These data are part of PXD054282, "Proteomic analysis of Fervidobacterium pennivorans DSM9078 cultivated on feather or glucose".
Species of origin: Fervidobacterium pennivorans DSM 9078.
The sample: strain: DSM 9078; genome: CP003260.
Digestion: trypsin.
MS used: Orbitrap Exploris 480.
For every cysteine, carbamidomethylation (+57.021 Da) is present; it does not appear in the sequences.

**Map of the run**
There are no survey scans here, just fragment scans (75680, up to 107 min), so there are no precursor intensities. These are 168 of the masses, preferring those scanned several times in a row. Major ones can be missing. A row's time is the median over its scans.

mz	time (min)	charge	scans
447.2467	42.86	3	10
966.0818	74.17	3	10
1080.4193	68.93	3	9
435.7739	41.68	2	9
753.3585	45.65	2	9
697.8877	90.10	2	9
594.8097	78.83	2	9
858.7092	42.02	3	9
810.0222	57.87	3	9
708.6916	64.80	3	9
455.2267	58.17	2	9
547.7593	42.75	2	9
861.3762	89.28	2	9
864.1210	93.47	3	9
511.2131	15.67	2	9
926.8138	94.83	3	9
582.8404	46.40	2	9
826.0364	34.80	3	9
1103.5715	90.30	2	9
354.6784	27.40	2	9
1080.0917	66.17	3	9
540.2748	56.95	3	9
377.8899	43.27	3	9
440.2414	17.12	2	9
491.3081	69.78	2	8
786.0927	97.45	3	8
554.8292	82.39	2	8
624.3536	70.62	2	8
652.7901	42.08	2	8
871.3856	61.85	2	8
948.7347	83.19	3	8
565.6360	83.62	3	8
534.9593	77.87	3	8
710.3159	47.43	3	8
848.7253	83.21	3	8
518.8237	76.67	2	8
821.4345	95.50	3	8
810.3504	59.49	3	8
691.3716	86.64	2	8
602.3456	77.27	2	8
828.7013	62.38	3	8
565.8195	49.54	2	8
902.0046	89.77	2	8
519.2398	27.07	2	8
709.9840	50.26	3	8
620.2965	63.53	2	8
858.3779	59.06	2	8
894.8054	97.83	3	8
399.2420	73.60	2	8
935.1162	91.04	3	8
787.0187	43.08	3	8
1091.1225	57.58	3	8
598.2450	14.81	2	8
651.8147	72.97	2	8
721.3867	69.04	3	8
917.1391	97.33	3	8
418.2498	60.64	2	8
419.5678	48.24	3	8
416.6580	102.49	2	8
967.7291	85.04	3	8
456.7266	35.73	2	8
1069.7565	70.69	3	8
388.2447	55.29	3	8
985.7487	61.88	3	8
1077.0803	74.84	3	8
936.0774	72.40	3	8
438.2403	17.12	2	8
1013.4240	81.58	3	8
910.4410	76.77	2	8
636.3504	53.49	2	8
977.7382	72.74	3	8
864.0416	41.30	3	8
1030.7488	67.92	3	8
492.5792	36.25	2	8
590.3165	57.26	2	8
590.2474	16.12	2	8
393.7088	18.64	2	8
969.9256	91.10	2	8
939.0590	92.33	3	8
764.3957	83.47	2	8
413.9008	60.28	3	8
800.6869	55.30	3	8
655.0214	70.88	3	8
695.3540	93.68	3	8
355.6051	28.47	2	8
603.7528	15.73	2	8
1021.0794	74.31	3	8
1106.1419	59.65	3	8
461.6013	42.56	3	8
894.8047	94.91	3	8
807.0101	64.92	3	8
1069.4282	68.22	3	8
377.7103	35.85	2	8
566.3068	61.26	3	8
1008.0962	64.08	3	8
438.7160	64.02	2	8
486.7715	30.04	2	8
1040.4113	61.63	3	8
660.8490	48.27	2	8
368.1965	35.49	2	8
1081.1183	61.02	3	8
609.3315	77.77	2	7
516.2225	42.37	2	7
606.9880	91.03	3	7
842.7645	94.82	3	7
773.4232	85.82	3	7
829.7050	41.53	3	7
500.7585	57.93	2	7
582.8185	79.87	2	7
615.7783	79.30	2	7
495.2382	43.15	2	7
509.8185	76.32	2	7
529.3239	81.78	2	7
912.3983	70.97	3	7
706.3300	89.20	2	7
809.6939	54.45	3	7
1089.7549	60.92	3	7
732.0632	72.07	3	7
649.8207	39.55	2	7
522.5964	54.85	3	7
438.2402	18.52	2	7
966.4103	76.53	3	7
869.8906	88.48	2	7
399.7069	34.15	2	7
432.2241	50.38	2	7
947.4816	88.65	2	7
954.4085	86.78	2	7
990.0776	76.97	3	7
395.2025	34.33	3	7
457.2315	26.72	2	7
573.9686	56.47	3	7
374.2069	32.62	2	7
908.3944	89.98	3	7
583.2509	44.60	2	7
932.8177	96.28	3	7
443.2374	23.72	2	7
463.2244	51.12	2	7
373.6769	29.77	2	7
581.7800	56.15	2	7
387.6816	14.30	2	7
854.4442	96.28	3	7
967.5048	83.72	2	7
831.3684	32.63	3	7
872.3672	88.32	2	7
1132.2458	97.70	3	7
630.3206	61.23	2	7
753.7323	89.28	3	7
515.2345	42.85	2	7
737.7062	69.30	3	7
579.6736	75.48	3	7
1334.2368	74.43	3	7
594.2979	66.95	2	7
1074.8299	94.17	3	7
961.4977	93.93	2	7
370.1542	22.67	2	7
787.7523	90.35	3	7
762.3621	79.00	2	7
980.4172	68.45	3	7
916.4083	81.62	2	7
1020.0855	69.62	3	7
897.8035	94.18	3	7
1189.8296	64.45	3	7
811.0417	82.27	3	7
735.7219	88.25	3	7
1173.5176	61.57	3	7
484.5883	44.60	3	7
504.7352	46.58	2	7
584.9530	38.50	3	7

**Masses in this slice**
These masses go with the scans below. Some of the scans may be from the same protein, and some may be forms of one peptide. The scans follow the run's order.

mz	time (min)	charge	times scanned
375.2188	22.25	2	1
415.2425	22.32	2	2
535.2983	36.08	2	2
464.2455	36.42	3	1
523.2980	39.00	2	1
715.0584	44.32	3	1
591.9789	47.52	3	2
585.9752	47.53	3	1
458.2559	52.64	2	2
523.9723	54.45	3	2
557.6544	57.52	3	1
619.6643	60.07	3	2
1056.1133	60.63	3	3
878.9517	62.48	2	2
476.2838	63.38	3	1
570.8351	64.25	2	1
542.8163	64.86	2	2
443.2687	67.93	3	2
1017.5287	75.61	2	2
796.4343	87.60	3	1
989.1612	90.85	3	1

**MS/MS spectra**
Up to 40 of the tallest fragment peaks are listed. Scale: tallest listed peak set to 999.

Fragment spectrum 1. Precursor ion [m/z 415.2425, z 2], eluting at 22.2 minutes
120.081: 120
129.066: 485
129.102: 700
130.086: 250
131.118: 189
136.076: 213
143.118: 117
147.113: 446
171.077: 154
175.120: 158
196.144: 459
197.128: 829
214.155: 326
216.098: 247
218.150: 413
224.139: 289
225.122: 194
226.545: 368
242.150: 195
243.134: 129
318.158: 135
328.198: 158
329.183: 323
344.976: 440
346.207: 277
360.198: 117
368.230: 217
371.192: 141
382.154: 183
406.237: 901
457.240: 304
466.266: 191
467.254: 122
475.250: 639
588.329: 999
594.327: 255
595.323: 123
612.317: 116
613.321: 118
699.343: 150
Ranked matches: {"QLLEQAK": 0.99}
Fragment ions: y(1) 147.113, y(2) 218.150, y(3) 346.207, y(4) 475.250, y(5) 588.329, b(2) 242.150, y(1)-H2O 129.102, y(1)-NH3 130.086, y(3)-H2O 328.198, y(3)-NH3 329.183, y(4)-H2O 457.240, b(2)-H2O 224.139, b(2)-NH3 225.122, b(4)-H2O 466.266, b(4)-NH3 467.254, b(5)-H2O 594.327, a(2) 214.155, precursor-H2O++ 406.237, internal LE 243.134, internal LEQ 371.192

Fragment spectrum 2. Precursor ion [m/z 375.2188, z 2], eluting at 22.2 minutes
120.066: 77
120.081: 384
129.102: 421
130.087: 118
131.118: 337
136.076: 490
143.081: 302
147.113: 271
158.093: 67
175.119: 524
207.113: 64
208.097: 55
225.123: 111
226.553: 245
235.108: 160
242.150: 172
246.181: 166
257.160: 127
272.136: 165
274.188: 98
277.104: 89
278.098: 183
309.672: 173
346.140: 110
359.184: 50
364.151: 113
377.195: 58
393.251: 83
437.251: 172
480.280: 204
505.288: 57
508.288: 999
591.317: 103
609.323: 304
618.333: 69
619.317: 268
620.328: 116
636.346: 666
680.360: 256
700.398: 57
Ranked matches: {"GAIAYVR": 0.60}
Fragment ions: y(1) 175.119, y(2) 274.188, y(3) 437.251, y(4) 508.288, b(3) 242.150, y(1)-NH3 158.093, y(2)-NH3 257.160, immonium Y 136.076

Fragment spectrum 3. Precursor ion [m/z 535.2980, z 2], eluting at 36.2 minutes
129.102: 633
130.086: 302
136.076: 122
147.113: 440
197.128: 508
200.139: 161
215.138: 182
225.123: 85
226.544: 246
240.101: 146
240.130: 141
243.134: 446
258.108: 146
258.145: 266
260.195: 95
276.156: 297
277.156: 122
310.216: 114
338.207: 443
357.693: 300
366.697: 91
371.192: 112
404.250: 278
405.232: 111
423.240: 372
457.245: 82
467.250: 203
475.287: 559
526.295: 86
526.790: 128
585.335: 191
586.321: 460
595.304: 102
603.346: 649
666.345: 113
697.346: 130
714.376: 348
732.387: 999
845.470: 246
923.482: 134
Ranked matches: {"[Gln->pyro-Glu]-QLLEQAKEK": 0.99}
Fragment ions: y(1) 147.113, y(2) 276.156, y(3) 404.250, y(4) 475.287, y(5) 603.346, y(6) 732.387, y(6)++ 366.697, y(7) 845.470, y(7)++ 423.240, b(2) 225.123, b(3) 338.207, b(4) 467.250, b(5) 595.304, b(6) 666.345, b(8) 923.482, y(1)-H2O 129.102, y(1)-NH3 130.086, y(2)-H2O 258.145, y(5)-H2O 585.335, y(5)-NH3 586.321, y(6)-H2O 714.376, y(6)-H2O++ 357.693, a(2) 197.128, precursor-H2O++ 526.295, precursor-NH3++ 526.790, internal AK 200.139, internal LE-CO 215.138, internal LE 243.134, internal EQ 258.108, internal LEQ 371.192

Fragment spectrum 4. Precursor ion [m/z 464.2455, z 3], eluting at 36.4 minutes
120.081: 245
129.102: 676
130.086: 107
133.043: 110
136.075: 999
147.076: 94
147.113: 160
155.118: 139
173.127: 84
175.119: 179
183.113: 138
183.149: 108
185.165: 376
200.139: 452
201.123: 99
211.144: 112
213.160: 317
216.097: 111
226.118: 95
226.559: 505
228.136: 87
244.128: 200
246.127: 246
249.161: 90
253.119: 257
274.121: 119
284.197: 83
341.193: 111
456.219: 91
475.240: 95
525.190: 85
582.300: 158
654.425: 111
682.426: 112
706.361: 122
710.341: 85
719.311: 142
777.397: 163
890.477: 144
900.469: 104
Ranked matches: {"NICIIAHIDHGK": 0.99}
Fragment ions: y(1) 147.113, y(3) 341.193, y(4) 456.219, y(6) 706.361, y(7) 777.397, y(8) 890.477, y(10)++ 582.300, b(2) 228.136, y(1)-H2O 129.102, y(1)-NH3 130.086, a(2) 200.139, immonium C(cam) 133.043

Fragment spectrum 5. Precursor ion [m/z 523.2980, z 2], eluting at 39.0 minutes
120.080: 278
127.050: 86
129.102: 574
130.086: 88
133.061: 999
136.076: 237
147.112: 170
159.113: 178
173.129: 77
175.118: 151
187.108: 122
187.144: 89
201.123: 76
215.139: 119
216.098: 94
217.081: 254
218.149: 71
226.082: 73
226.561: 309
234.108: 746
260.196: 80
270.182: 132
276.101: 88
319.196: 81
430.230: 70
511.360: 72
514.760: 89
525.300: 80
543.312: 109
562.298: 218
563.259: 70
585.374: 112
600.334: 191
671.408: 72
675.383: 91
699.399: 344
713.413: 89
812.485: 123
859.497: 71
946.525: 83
Ranked matches: {"VSDKIGVITN": 0.99}
Fragment ions: y(1) 133.061, y(2) 234.108, y(8) 859.497, y(9) 946.525, b(2) 187.108, b(4) 430.230, b(5) 543.312, b(6) 600.334, b(7) 699.399, b(8) 812.485, y(2)-H2O 216.098, y(2)-NH3 217.081, b(5)-H2O 525.300, a(2) 159.113, a(7) 671.408, internal IT-CO 187.144, internal IT 215.139, internal IGV 270.182

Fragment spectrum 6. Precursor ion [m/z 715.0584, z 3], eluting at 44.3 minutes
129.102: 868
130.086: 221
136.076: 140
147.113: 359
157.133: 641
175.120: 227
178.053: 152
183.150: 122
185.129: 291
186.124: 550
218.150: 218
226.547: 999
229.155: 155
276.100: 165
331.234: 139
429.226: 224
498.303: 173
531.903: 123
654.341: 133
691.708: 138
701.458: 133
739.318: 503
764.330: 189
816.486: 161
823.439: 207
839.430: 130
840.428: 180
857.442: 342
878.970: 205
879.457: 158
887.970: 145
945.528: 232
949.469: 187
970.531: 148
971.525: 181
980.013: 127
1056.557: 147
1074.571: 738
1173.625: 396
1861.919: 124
Ranked matches: {"ALGKQTGNSLVEEDKIELAK": 0.99}
Fragment ions: y(1) 147.113, y(2) 218.150, y(3) 331.234, y(6) 701.458, y(7) 816.486, y(8) 945.528, y(9) 1074.571, y(10) 1173.625, y(15)++ 823.439, y(18)++ 980.013, b(2) 185.129, b(5) 498.303, b(9) 857.442, b(9)++ 429.226, b(10) 970.531, y(1)-H2O 129.102, y(1)-NH3 130.086, y(9)-H2O 1056.557, y(18)-NH3++ 971.525, b(9)-H2O 839.430, b(9)-NH3 840.428, a(2) 157.133, internal GK 186.124

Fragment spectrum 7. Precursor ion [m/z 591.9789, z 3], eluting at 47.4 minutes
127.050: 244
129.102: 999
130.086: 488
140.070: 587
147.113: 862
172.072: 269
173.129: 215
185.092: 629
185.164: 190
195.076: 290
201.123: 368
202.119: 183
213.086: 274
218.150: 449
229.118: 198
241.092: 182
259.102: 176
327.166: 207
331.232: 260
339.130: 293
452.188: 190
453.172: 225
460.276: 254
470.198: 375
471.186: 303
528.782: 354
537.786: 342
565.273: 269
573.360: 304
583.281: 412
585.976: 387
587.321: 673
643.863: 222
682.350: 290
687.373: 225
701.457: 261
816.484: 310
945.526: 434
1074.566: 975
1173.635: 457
Against scan 6, this peptide measures about 369.24 Da lighter. Shared peaks include scan 6's y(1), y(2), y(3), y(6), y(7), y(8), y(9) and y(10).
Ranked matches: {"QTGNSLVEEDKIELAK": 0.99}
Fragment ions: y(1) 147.113, y(2) 218.150, y(3) 331.232, y(4) 460.276, y(5) 573.360, y(6) 701.457, y(7) 816.484, y(8) 945.526, y(9) 1074.566, y(9)++ 537.786, y(10) 1173.635, y(10)++ 587.321, y(11)++ 643.863, y(12)++ 687.373, y(1)-H2O 129.102, y(1)-NH3 130.086, y(2)-NH3 201.123, y(9)-H2O++ 528.782, b(2)-NH3 213.086, b(5)-H2O 470.198, b(5)-NH3 471.186, b(6)-H2O 583.281, b(7)-H2O 682.350, a(2) 202.119, precursor-H2O+++ 585.976, internal GN 172.072, internal VE 229.118, internal GNS-H2O 241.092, internal GNS 259.102

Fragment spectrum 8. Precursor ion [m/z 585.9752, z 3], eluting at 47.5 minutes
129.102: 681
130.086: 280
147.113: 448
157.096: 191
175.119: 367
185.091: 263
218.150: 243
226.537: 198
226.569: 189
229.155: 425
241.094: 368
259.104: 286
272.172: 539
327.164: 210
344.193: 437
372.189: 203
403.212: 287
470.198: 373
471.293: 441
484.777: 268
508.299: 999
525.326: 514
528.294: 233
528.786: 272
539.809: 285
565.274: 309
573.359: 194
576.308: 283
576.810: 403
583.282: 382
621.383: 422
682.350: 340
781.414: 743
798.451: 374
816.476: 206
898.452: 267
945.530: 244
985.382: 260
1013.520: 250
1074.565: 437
Ranked matches: {"QT[Dehydrated]GNSLVEEDKIELAK": 0.45, "QTGNS[Dehydrated]LVEEDKIELAK": 0.30, "QTGNSLVE[Dehydrated]EDKIELAK": 0.05}
Fragment ions (first sequence): y(1) 147.113, y(2) 218.150, y(5) 573.359, y(7) 816.476, y(8) 945.530, y(9) 1074.565, b(5) 470.198, b(6) 583.282, b(7) 682.350, y(1)-H2O 129.102, y(1)-NH3 130.086, y(9)-H2O++ 528.786, b(6)-H2O 565.274, internal GNS-H2O 241.094, internal GNS 259.104, internal GNSL 372.189

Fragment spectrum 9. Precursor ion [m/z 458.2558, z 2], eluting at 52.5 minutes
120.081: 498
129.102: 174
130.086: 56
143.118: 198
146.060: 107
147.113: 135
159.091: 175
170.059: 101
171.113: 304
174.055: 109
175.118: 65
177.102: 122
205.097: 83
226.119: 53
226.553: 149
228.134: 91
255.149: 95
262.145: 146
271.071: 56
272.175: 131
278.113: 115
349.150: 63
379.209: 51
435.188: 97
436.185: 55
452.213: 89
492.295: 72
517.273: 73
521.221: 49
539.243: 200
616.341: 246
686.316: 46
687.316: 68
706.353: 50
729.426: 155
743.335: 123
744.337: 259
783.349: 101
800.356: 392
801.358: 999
Ranked matches: {"[Acetyl]-RTVENVR": 0.30}
Fragment ions: y(1) 175.118, y(4) 517.273, y(5) 616.341, a(2) 272.175

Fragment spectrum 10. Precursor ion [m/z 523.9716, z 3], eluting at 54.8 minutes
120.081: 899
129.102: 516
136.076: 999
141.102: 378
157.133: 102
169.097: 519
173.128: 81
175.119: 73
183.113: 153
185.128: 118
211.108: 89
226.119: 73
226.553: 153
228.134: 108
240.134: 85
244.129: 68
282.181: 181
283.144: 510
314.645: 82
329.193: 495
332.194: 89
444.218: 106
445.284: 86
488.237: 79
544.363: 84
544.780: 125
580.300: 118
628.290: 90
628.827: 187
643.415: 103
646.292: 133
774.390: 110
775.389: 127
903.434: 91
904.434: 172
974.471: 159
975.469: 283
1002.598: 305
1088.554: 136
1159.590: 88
Ranked matches: {"LNPDKPYVVVLGGAK": 0.85}
Fragment ions: y(4) 332.194, y(5) 445.284, y(7) 643.415, y(10) 1002.598, b(2) 228.134, y(1)-H2O 129.102, b(2)-NH3 211.108, immonium Y 136.076

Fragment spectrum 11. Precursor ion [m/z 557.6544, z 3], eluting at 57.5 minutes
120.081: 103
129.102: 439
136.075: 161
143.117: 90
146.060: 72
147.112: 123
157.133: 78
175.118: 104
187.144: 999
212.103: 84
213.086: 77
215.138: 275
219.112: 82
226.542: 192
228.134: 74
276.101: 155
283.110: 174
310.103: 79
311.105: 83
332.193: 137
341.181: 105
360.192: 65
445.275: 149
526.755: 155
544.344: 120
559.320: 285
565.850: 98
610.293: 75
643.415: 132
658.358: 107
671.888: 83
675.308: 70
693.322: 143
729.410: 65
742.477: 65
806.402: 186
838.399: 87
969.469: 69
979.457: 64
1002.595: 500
Compared with scan 10, this peptide measures about 101.05 Da heavier. Recurring here: scan 10's y(4), y(5), y(7) and y(10).
Ranked matches: {"TLNPDKPYVVVLGGAK": 0.99}
Fragment ions: y(1) 147.112, y(4) 332.193, y(5) 445.275, y(6) 544.344, y(7) 643.415, y(8) 742.477, y(10) 1002.595, y(11)++ 565.850, y(13)++ 671.888, b(2) 215.138, y(1)-H2O 129.102, a(2) 187.144, internal NP 212.103, internal PD 213.086, internal LN 228.134, internal PDK 341.181, internal PYV 360.192, immonium Y 136.075

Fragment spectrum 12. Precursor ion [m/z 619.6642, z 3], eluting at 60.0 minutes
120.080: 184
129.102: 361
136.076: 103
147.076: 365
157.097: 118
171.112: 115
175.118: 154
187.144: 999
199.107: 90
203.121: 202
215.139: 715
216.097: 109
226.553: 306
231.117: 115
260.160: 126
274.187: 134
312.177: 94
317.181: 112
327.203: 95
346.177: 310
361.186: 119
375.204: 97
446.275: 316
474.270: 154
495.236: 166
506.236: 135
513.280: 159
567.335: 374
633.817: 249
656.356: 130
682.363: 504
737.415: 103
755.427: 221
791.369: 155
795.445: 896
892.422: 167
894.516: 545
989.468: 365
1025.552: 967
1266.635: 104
Ranked matches: {"EKGVELVIPTDAVCAQK": 0.90}
Fragment ions: y(4) 506.236, y(7) 791.369, y(8) 892.422, y(9) 989.468, y(9)++ 495.236, b(6) 656.356, b(7) 755.427, y(1)-H2O 129.102, b(4)-NH3++ 199.107, b(7)-H2O 737.415

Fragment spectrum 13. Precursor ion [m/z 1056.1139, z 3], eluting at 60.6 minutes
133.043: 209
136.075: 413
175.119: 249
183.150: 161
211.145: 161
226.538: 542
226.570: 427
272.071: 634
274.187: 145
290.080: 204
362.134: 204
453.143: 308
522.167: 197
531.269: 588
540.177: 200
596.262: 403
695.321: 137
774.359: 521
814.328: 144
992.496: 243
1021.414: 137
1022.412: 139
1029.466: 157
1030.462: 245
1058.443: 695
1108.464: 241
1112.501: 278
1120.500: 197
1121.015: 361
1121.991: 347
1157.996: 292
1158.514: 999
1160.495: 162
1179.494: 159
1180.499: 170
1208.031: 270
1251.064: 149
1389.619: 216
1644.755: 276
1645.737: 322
Ranked matches: not identified

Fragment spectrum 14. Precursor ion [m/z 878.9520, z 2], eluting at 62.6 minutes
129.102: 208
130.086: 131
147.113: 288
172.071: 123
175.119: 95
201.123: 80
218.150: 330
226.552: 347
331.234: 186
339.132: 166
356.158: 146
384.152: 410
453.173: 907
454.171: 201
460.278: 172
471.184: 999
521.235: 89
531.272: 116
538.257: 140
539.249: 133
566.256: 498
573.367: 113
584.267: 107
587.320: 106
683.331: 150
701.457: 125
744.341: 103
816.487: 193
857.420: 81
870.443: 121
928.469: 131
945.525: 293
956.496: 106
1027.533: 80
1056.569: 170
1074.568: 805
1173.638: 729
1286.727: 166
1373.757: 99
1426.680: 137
Against scan 7, this peptide measures about 17.03 Da lighter. The peaks in common include that scan's y(4), y(5), y(6), y(7), y(8), y(9), y(10) and y(10)++.
Ranked matches: {"[Gln->pyro-Glu]-QTGNSLVEEDKIELAK": 0.99}
Fragment ions: y(1) 147.113, y(2) 218.150, y(3) 331.234, y(4) 460.278, y(5) 573.367, y(6) 701.457, y(7) 816.487, y(8) 945.525, y(9) 1074.568, y(10) 1173.638, y(10)++ 587.320, y(11) 1286.727, y(12) 1373.757, b(4) 384.152, b(5) 471.184, b(6) 584.267, b(7) 683.331, b(13) 1426.680, y(1)-H2O 129.102, y(1)-NH3 130.086, y(2)-NH3 201.123, y(9)-H2O 1056.569, b(5)-H2O 453.173, b(6)-H2O 566.256, a(4) 356.158, precursor-NH3++ 870.443, internal GN 172.071

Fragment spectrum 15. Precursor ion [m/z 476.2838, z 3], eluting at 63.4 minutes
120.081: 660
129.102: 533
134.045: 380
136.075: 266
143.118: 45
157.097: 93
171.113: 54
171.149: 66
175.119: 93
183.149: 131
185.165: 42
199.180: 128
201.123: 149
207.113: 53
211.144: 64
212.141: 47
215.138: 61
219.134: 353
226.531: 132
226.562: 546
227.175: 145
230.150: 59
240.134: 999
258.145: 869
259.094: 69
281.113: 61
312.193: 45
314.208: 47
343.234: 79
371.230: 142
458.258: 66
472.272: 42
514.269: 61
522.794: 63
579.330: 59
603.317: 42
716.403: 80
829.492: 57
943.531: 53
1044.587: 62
Ranked matches: {"IGVITNLLNKADR": 0.90}
Fragment ions: y(1) 175.119, y(5) 603.317, y(6) 716.403, y(7) 829.492, y(8) 943.531, y(8)++ 472.272, y(9) 1044.587, y(9)++ 522.794, y(10)++ 579.330, b(2) 171.113, a(2) 143.118

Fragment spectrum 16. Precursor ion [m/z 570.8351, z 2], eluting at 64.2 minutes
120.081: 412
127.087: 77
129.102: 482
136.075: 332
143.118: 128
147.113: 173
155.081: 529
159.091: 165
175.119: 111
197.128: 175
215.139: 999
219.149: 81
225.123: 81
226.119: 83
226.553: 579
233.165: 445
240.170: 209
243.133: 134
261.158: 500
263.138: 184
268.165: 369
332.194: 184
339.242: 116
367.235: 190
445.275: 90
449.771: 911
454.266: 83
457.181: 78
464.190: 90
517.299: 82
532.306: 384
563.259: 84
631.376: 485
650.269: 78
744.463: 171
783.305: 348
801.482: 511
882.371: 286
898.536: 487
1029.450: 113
Ranked matches: {"ELPGIVSIANK": 0.99}
Fragment ions: y(1) 147.113, y(2) 261.158, y(3) 332.194, y(4) 445.275, y(5) 532.306, y(6) 631.376, y(7) 744.463, y(8) 801.482, y(9) 898.536, y(9)++ 449.771, b(2) 243.133, y(1)-H2O 129.102, b(2)-H2O 225.123, a(2) 215.139, internal PG-CO 127.087, internal PG 155.081, internal LPG 268.165, internal PGIV 367.235, internal PGIVS 454.266

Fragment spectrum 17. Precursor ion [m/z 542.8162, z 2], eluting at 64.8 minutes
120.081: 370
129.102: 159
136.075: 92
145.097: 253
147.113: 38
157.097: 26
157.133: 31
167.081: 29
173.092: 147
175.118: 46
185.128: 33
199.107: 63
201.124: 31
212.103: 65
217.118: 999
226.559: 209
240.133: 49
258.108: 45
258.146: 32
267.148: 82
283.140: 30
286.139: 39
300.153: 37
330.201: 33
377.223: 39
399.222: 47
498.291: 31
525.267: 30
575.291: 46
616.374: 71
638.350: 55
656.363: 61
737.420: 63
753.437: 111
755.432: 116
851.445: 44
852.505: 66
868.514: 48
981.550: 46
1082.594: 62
Relative to scan 12, this peptide measures about 772.35 Da lighter. The peaks in common include scan 12's b(6) and b(7). Moved by the same mass: scan 12's y(9) to 217.118 (y(2) here).
Ranked matches: {"EKGVELVIPT": 0.80}
Fragment ions: y(2) 217.118, y(3) 330.201, b(2) 258.146, b(6) 656.363, b(7) 755.432, b(8) 868.514, y(2)-H2O 199.107, b(2)-H2O 240.133, b(5)-H2O 525.267, b(6)-H2O 638.350, b(7)-H2O 737.420, internal GVE 286.139, internal GVEL 399.222

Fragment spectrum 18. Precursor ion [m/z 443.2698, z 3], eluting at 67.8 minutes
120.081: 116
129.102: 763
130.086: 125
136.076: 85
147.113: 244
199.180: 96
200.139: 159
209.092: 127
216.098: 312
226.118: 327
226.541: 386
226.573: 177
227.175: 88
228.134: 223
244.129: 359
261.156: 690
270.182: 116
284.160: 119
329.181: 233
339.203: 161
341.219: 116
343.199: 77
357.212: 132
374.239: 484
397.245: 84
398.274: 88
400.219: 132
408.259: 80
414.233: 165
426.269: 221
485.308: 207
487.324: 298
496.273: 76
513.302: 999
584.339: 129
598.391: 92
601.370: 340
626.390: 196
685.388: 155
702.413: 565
Ranked matches: {"DKIGVITNLLNK": 0.99}
Fragment ions: y(1) 147.113, y(2) 261.156, y(3) 374.239, y(4) 487.324, y(5) 601.370, y(6) 702.413, b(2) 244.129, b(3) 357.212, b(4) 414.233, b(5) 513.302, b(6) 626.390, y(1)-H2O 129.102, y(1)-NH3 130.086, y(5)-NH3 584.339, y(6)-NH3 685.388, y(6)-NH3++ 343.199, b(2)-H2O 226.118, b(3)-H2O 339.203, b(5)-NH3 496.273, a(5) 485.308, a(6) 598.391, internal LL-CO 199.180, internal NL-CO 200.139, internal TN 216.098, internal LL 227.175, internal NL 228.134, internal IGV 270.182, internal ITN 329.181, internal NLL 341.219, internal KIGV 398.274

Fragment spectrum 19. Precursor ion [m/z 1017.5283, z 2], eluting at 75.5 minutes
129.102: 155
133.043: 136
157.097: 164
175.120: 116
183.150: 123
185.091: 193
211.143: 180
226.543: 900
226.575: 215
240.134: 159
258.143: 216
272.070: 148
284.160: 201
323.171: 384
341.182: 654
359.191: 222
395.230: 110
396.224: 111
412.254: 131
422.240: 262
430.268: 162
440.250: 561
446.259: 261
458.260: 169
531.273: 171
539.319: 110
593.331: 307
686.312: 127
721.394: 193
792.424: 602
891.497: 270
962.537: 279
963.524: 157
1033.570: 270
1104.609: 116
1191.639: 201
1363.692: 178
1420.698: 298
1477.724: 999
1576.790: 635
Ranked matches: {"GVTTVVGGGDSAAAVAQFGLEK": 0.99}
Fragment ions: y(4) 446.259, y(5) 593.331, y(6) 721.394, y(7) 792.424, y(8) 891.497, y(9) 962.537, y(10) 1033.570, y(11) 1104.609, y(12) 1191.639, y(14) 1363.692, y(15) 1420.698, y(16) 1477.724, y(17) 1576.790, b(2) 157.097, b(3) 258.143, b(4) 359.191, b(5) 458.260, b(3)-H2O 240.134, b(4)-H2O 341.182, b(5)-H2O 440.250, b(6)-H2O 539.319, a(2) 129.102, a(5) 430.268

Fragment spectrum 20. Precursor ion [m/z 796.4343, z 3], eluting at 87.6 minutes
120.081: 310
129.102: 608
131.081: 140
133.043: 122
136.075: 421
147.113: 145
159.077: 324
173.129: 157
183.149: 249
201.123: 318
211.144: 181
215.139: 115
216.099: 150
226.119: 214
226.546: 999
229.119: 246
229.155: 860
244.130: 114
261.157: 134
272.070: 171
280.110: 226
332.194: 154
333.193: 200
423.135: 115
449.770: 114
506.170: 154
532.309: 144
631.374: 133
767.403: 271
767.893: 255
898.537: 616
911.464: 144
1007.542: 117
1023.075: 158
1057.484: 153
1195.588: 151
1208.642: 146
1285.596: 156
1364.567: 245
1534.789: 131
Relative to scan 16, this peptide measures about 1246.63 Da heavier. Shared peaks include that scan's y(1), y(2), y(3), y(5), y(6), y(9) and y(9)++.
Ranked matches: {"TGGGASLEFLEGKELPGIVSIANK": 0.90}
Fragment ions: y(1) 147.113, y(2) 261.157, y(2)++ 131.081, y(3) 332.194, y(5) 532.309, y(6) 631.374, y(9) 898.537, y(9)++ 449.770, b(2) 159.077, b(3) 216.099, y(1)-H2O 129.102, y(2)-NH3 244.130, immonium F 120.081

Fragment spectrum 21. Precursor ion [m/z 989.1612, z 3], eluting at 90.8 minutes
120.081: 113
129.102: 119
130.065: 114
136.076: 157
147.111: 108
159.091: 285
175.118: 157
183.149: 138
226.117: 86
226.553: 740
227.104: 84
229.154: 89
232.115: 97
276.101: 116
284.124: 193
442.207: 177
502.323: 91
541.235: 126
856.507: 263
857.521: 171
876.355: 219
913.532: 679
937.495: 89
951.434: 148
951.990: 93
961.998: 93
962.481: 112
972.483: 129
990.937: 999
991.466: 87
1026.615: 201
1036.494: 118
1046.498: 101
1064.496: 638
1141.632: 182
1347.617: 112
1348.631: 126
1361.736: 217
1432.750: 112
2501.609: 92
Ranked matches: {"KVFTCEEGIPEGWAGYDIGPASVELIK": 0.90}
Fragment ions: y(1) 147.111, y(4) 502.323, y(8) 856.507, y(9) 913.532, y(10) 1026.615, y(11) 1141.632, y(13) 1361.736, y(14) 1432.750, b(8) 951.434, b(9) 1064.496, b(12) 1347.617, y(1)-H2O 129.102, b(9)-H2O 1046.498, internal GPA 226.117, internal PE 227.104, internal PEG 284.124, internal PEGWA 541.235, immonium F 120.081, immonium Y 136.076, immonium W 159.091, b(12) M+1 1348.631

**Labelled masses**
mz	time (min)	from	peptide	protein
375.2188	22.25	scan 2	GAIAYVR (uncertain)	lepA, if the peptide is right
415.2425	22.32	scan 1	QLLEQAK	pgk
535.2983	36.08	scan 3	[Gln->pyro-Glu]-QLLEQAKEK	pgk
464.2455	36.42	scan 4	NICIIAHIDHGK	lepA
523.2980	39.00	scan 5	VSDKIGVITN	pgk
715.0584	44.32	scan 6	ALGKQTGNSLVEEDKIELAK	pgk
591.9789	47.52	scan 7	QTGNSLVEEDKIELAK	pgk
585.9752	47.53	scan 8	QT[Dehydrated]GNSLVEEDKIELAK (only a guess)	pgk, if the peptide is right
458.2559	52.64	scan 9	[Acetyl]-RTVENVR (only a guess)	lepA, if the peptide is right
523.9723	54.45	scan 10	LNPDKPYVVVLGGAK	pgk
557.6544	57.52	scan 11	TLNPDKPYVVVLGGAK	pgk
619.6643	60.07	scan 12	EKGVELVIPTDAVCAQK	pgk
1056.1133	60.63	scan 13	no label	-
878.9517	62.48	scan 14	[Gln->pyro-Glu]-QTGNSLVEEDKIELAK	pgk
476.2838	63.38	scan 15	IGVITNLLNKADR	pgk
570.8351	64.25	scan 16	ELPGIVSIANK	pgk
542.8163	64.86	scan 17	EKGVELVIPT (uncertain)	pgk, if the peptide is right
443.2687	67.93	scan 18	DKIGVITNLLNK	pgk
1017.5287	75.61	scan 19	GVTTVVGGGDSAAAVAQFGLEK	pgk
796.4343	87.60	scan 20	TGGGASLEFLEGKELPGIVSIANK	pgk
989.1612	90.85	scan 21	KVFTCEEGIPEGWAGYDIGPASVELIK	pgk

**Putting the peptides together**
- Scans 1, 3, 5, 6, 7, 10, 11, 12, 14, 15, 16, 18, 19, 20 and 21: 14 peptides of Phosphoglycerate kinase (pgk, H9UA74). These scans cover residues 182-214, 228-271, 279-305, 346-367 and 374-397 of its 399 residues. Scans 8 and 17 may belong here too.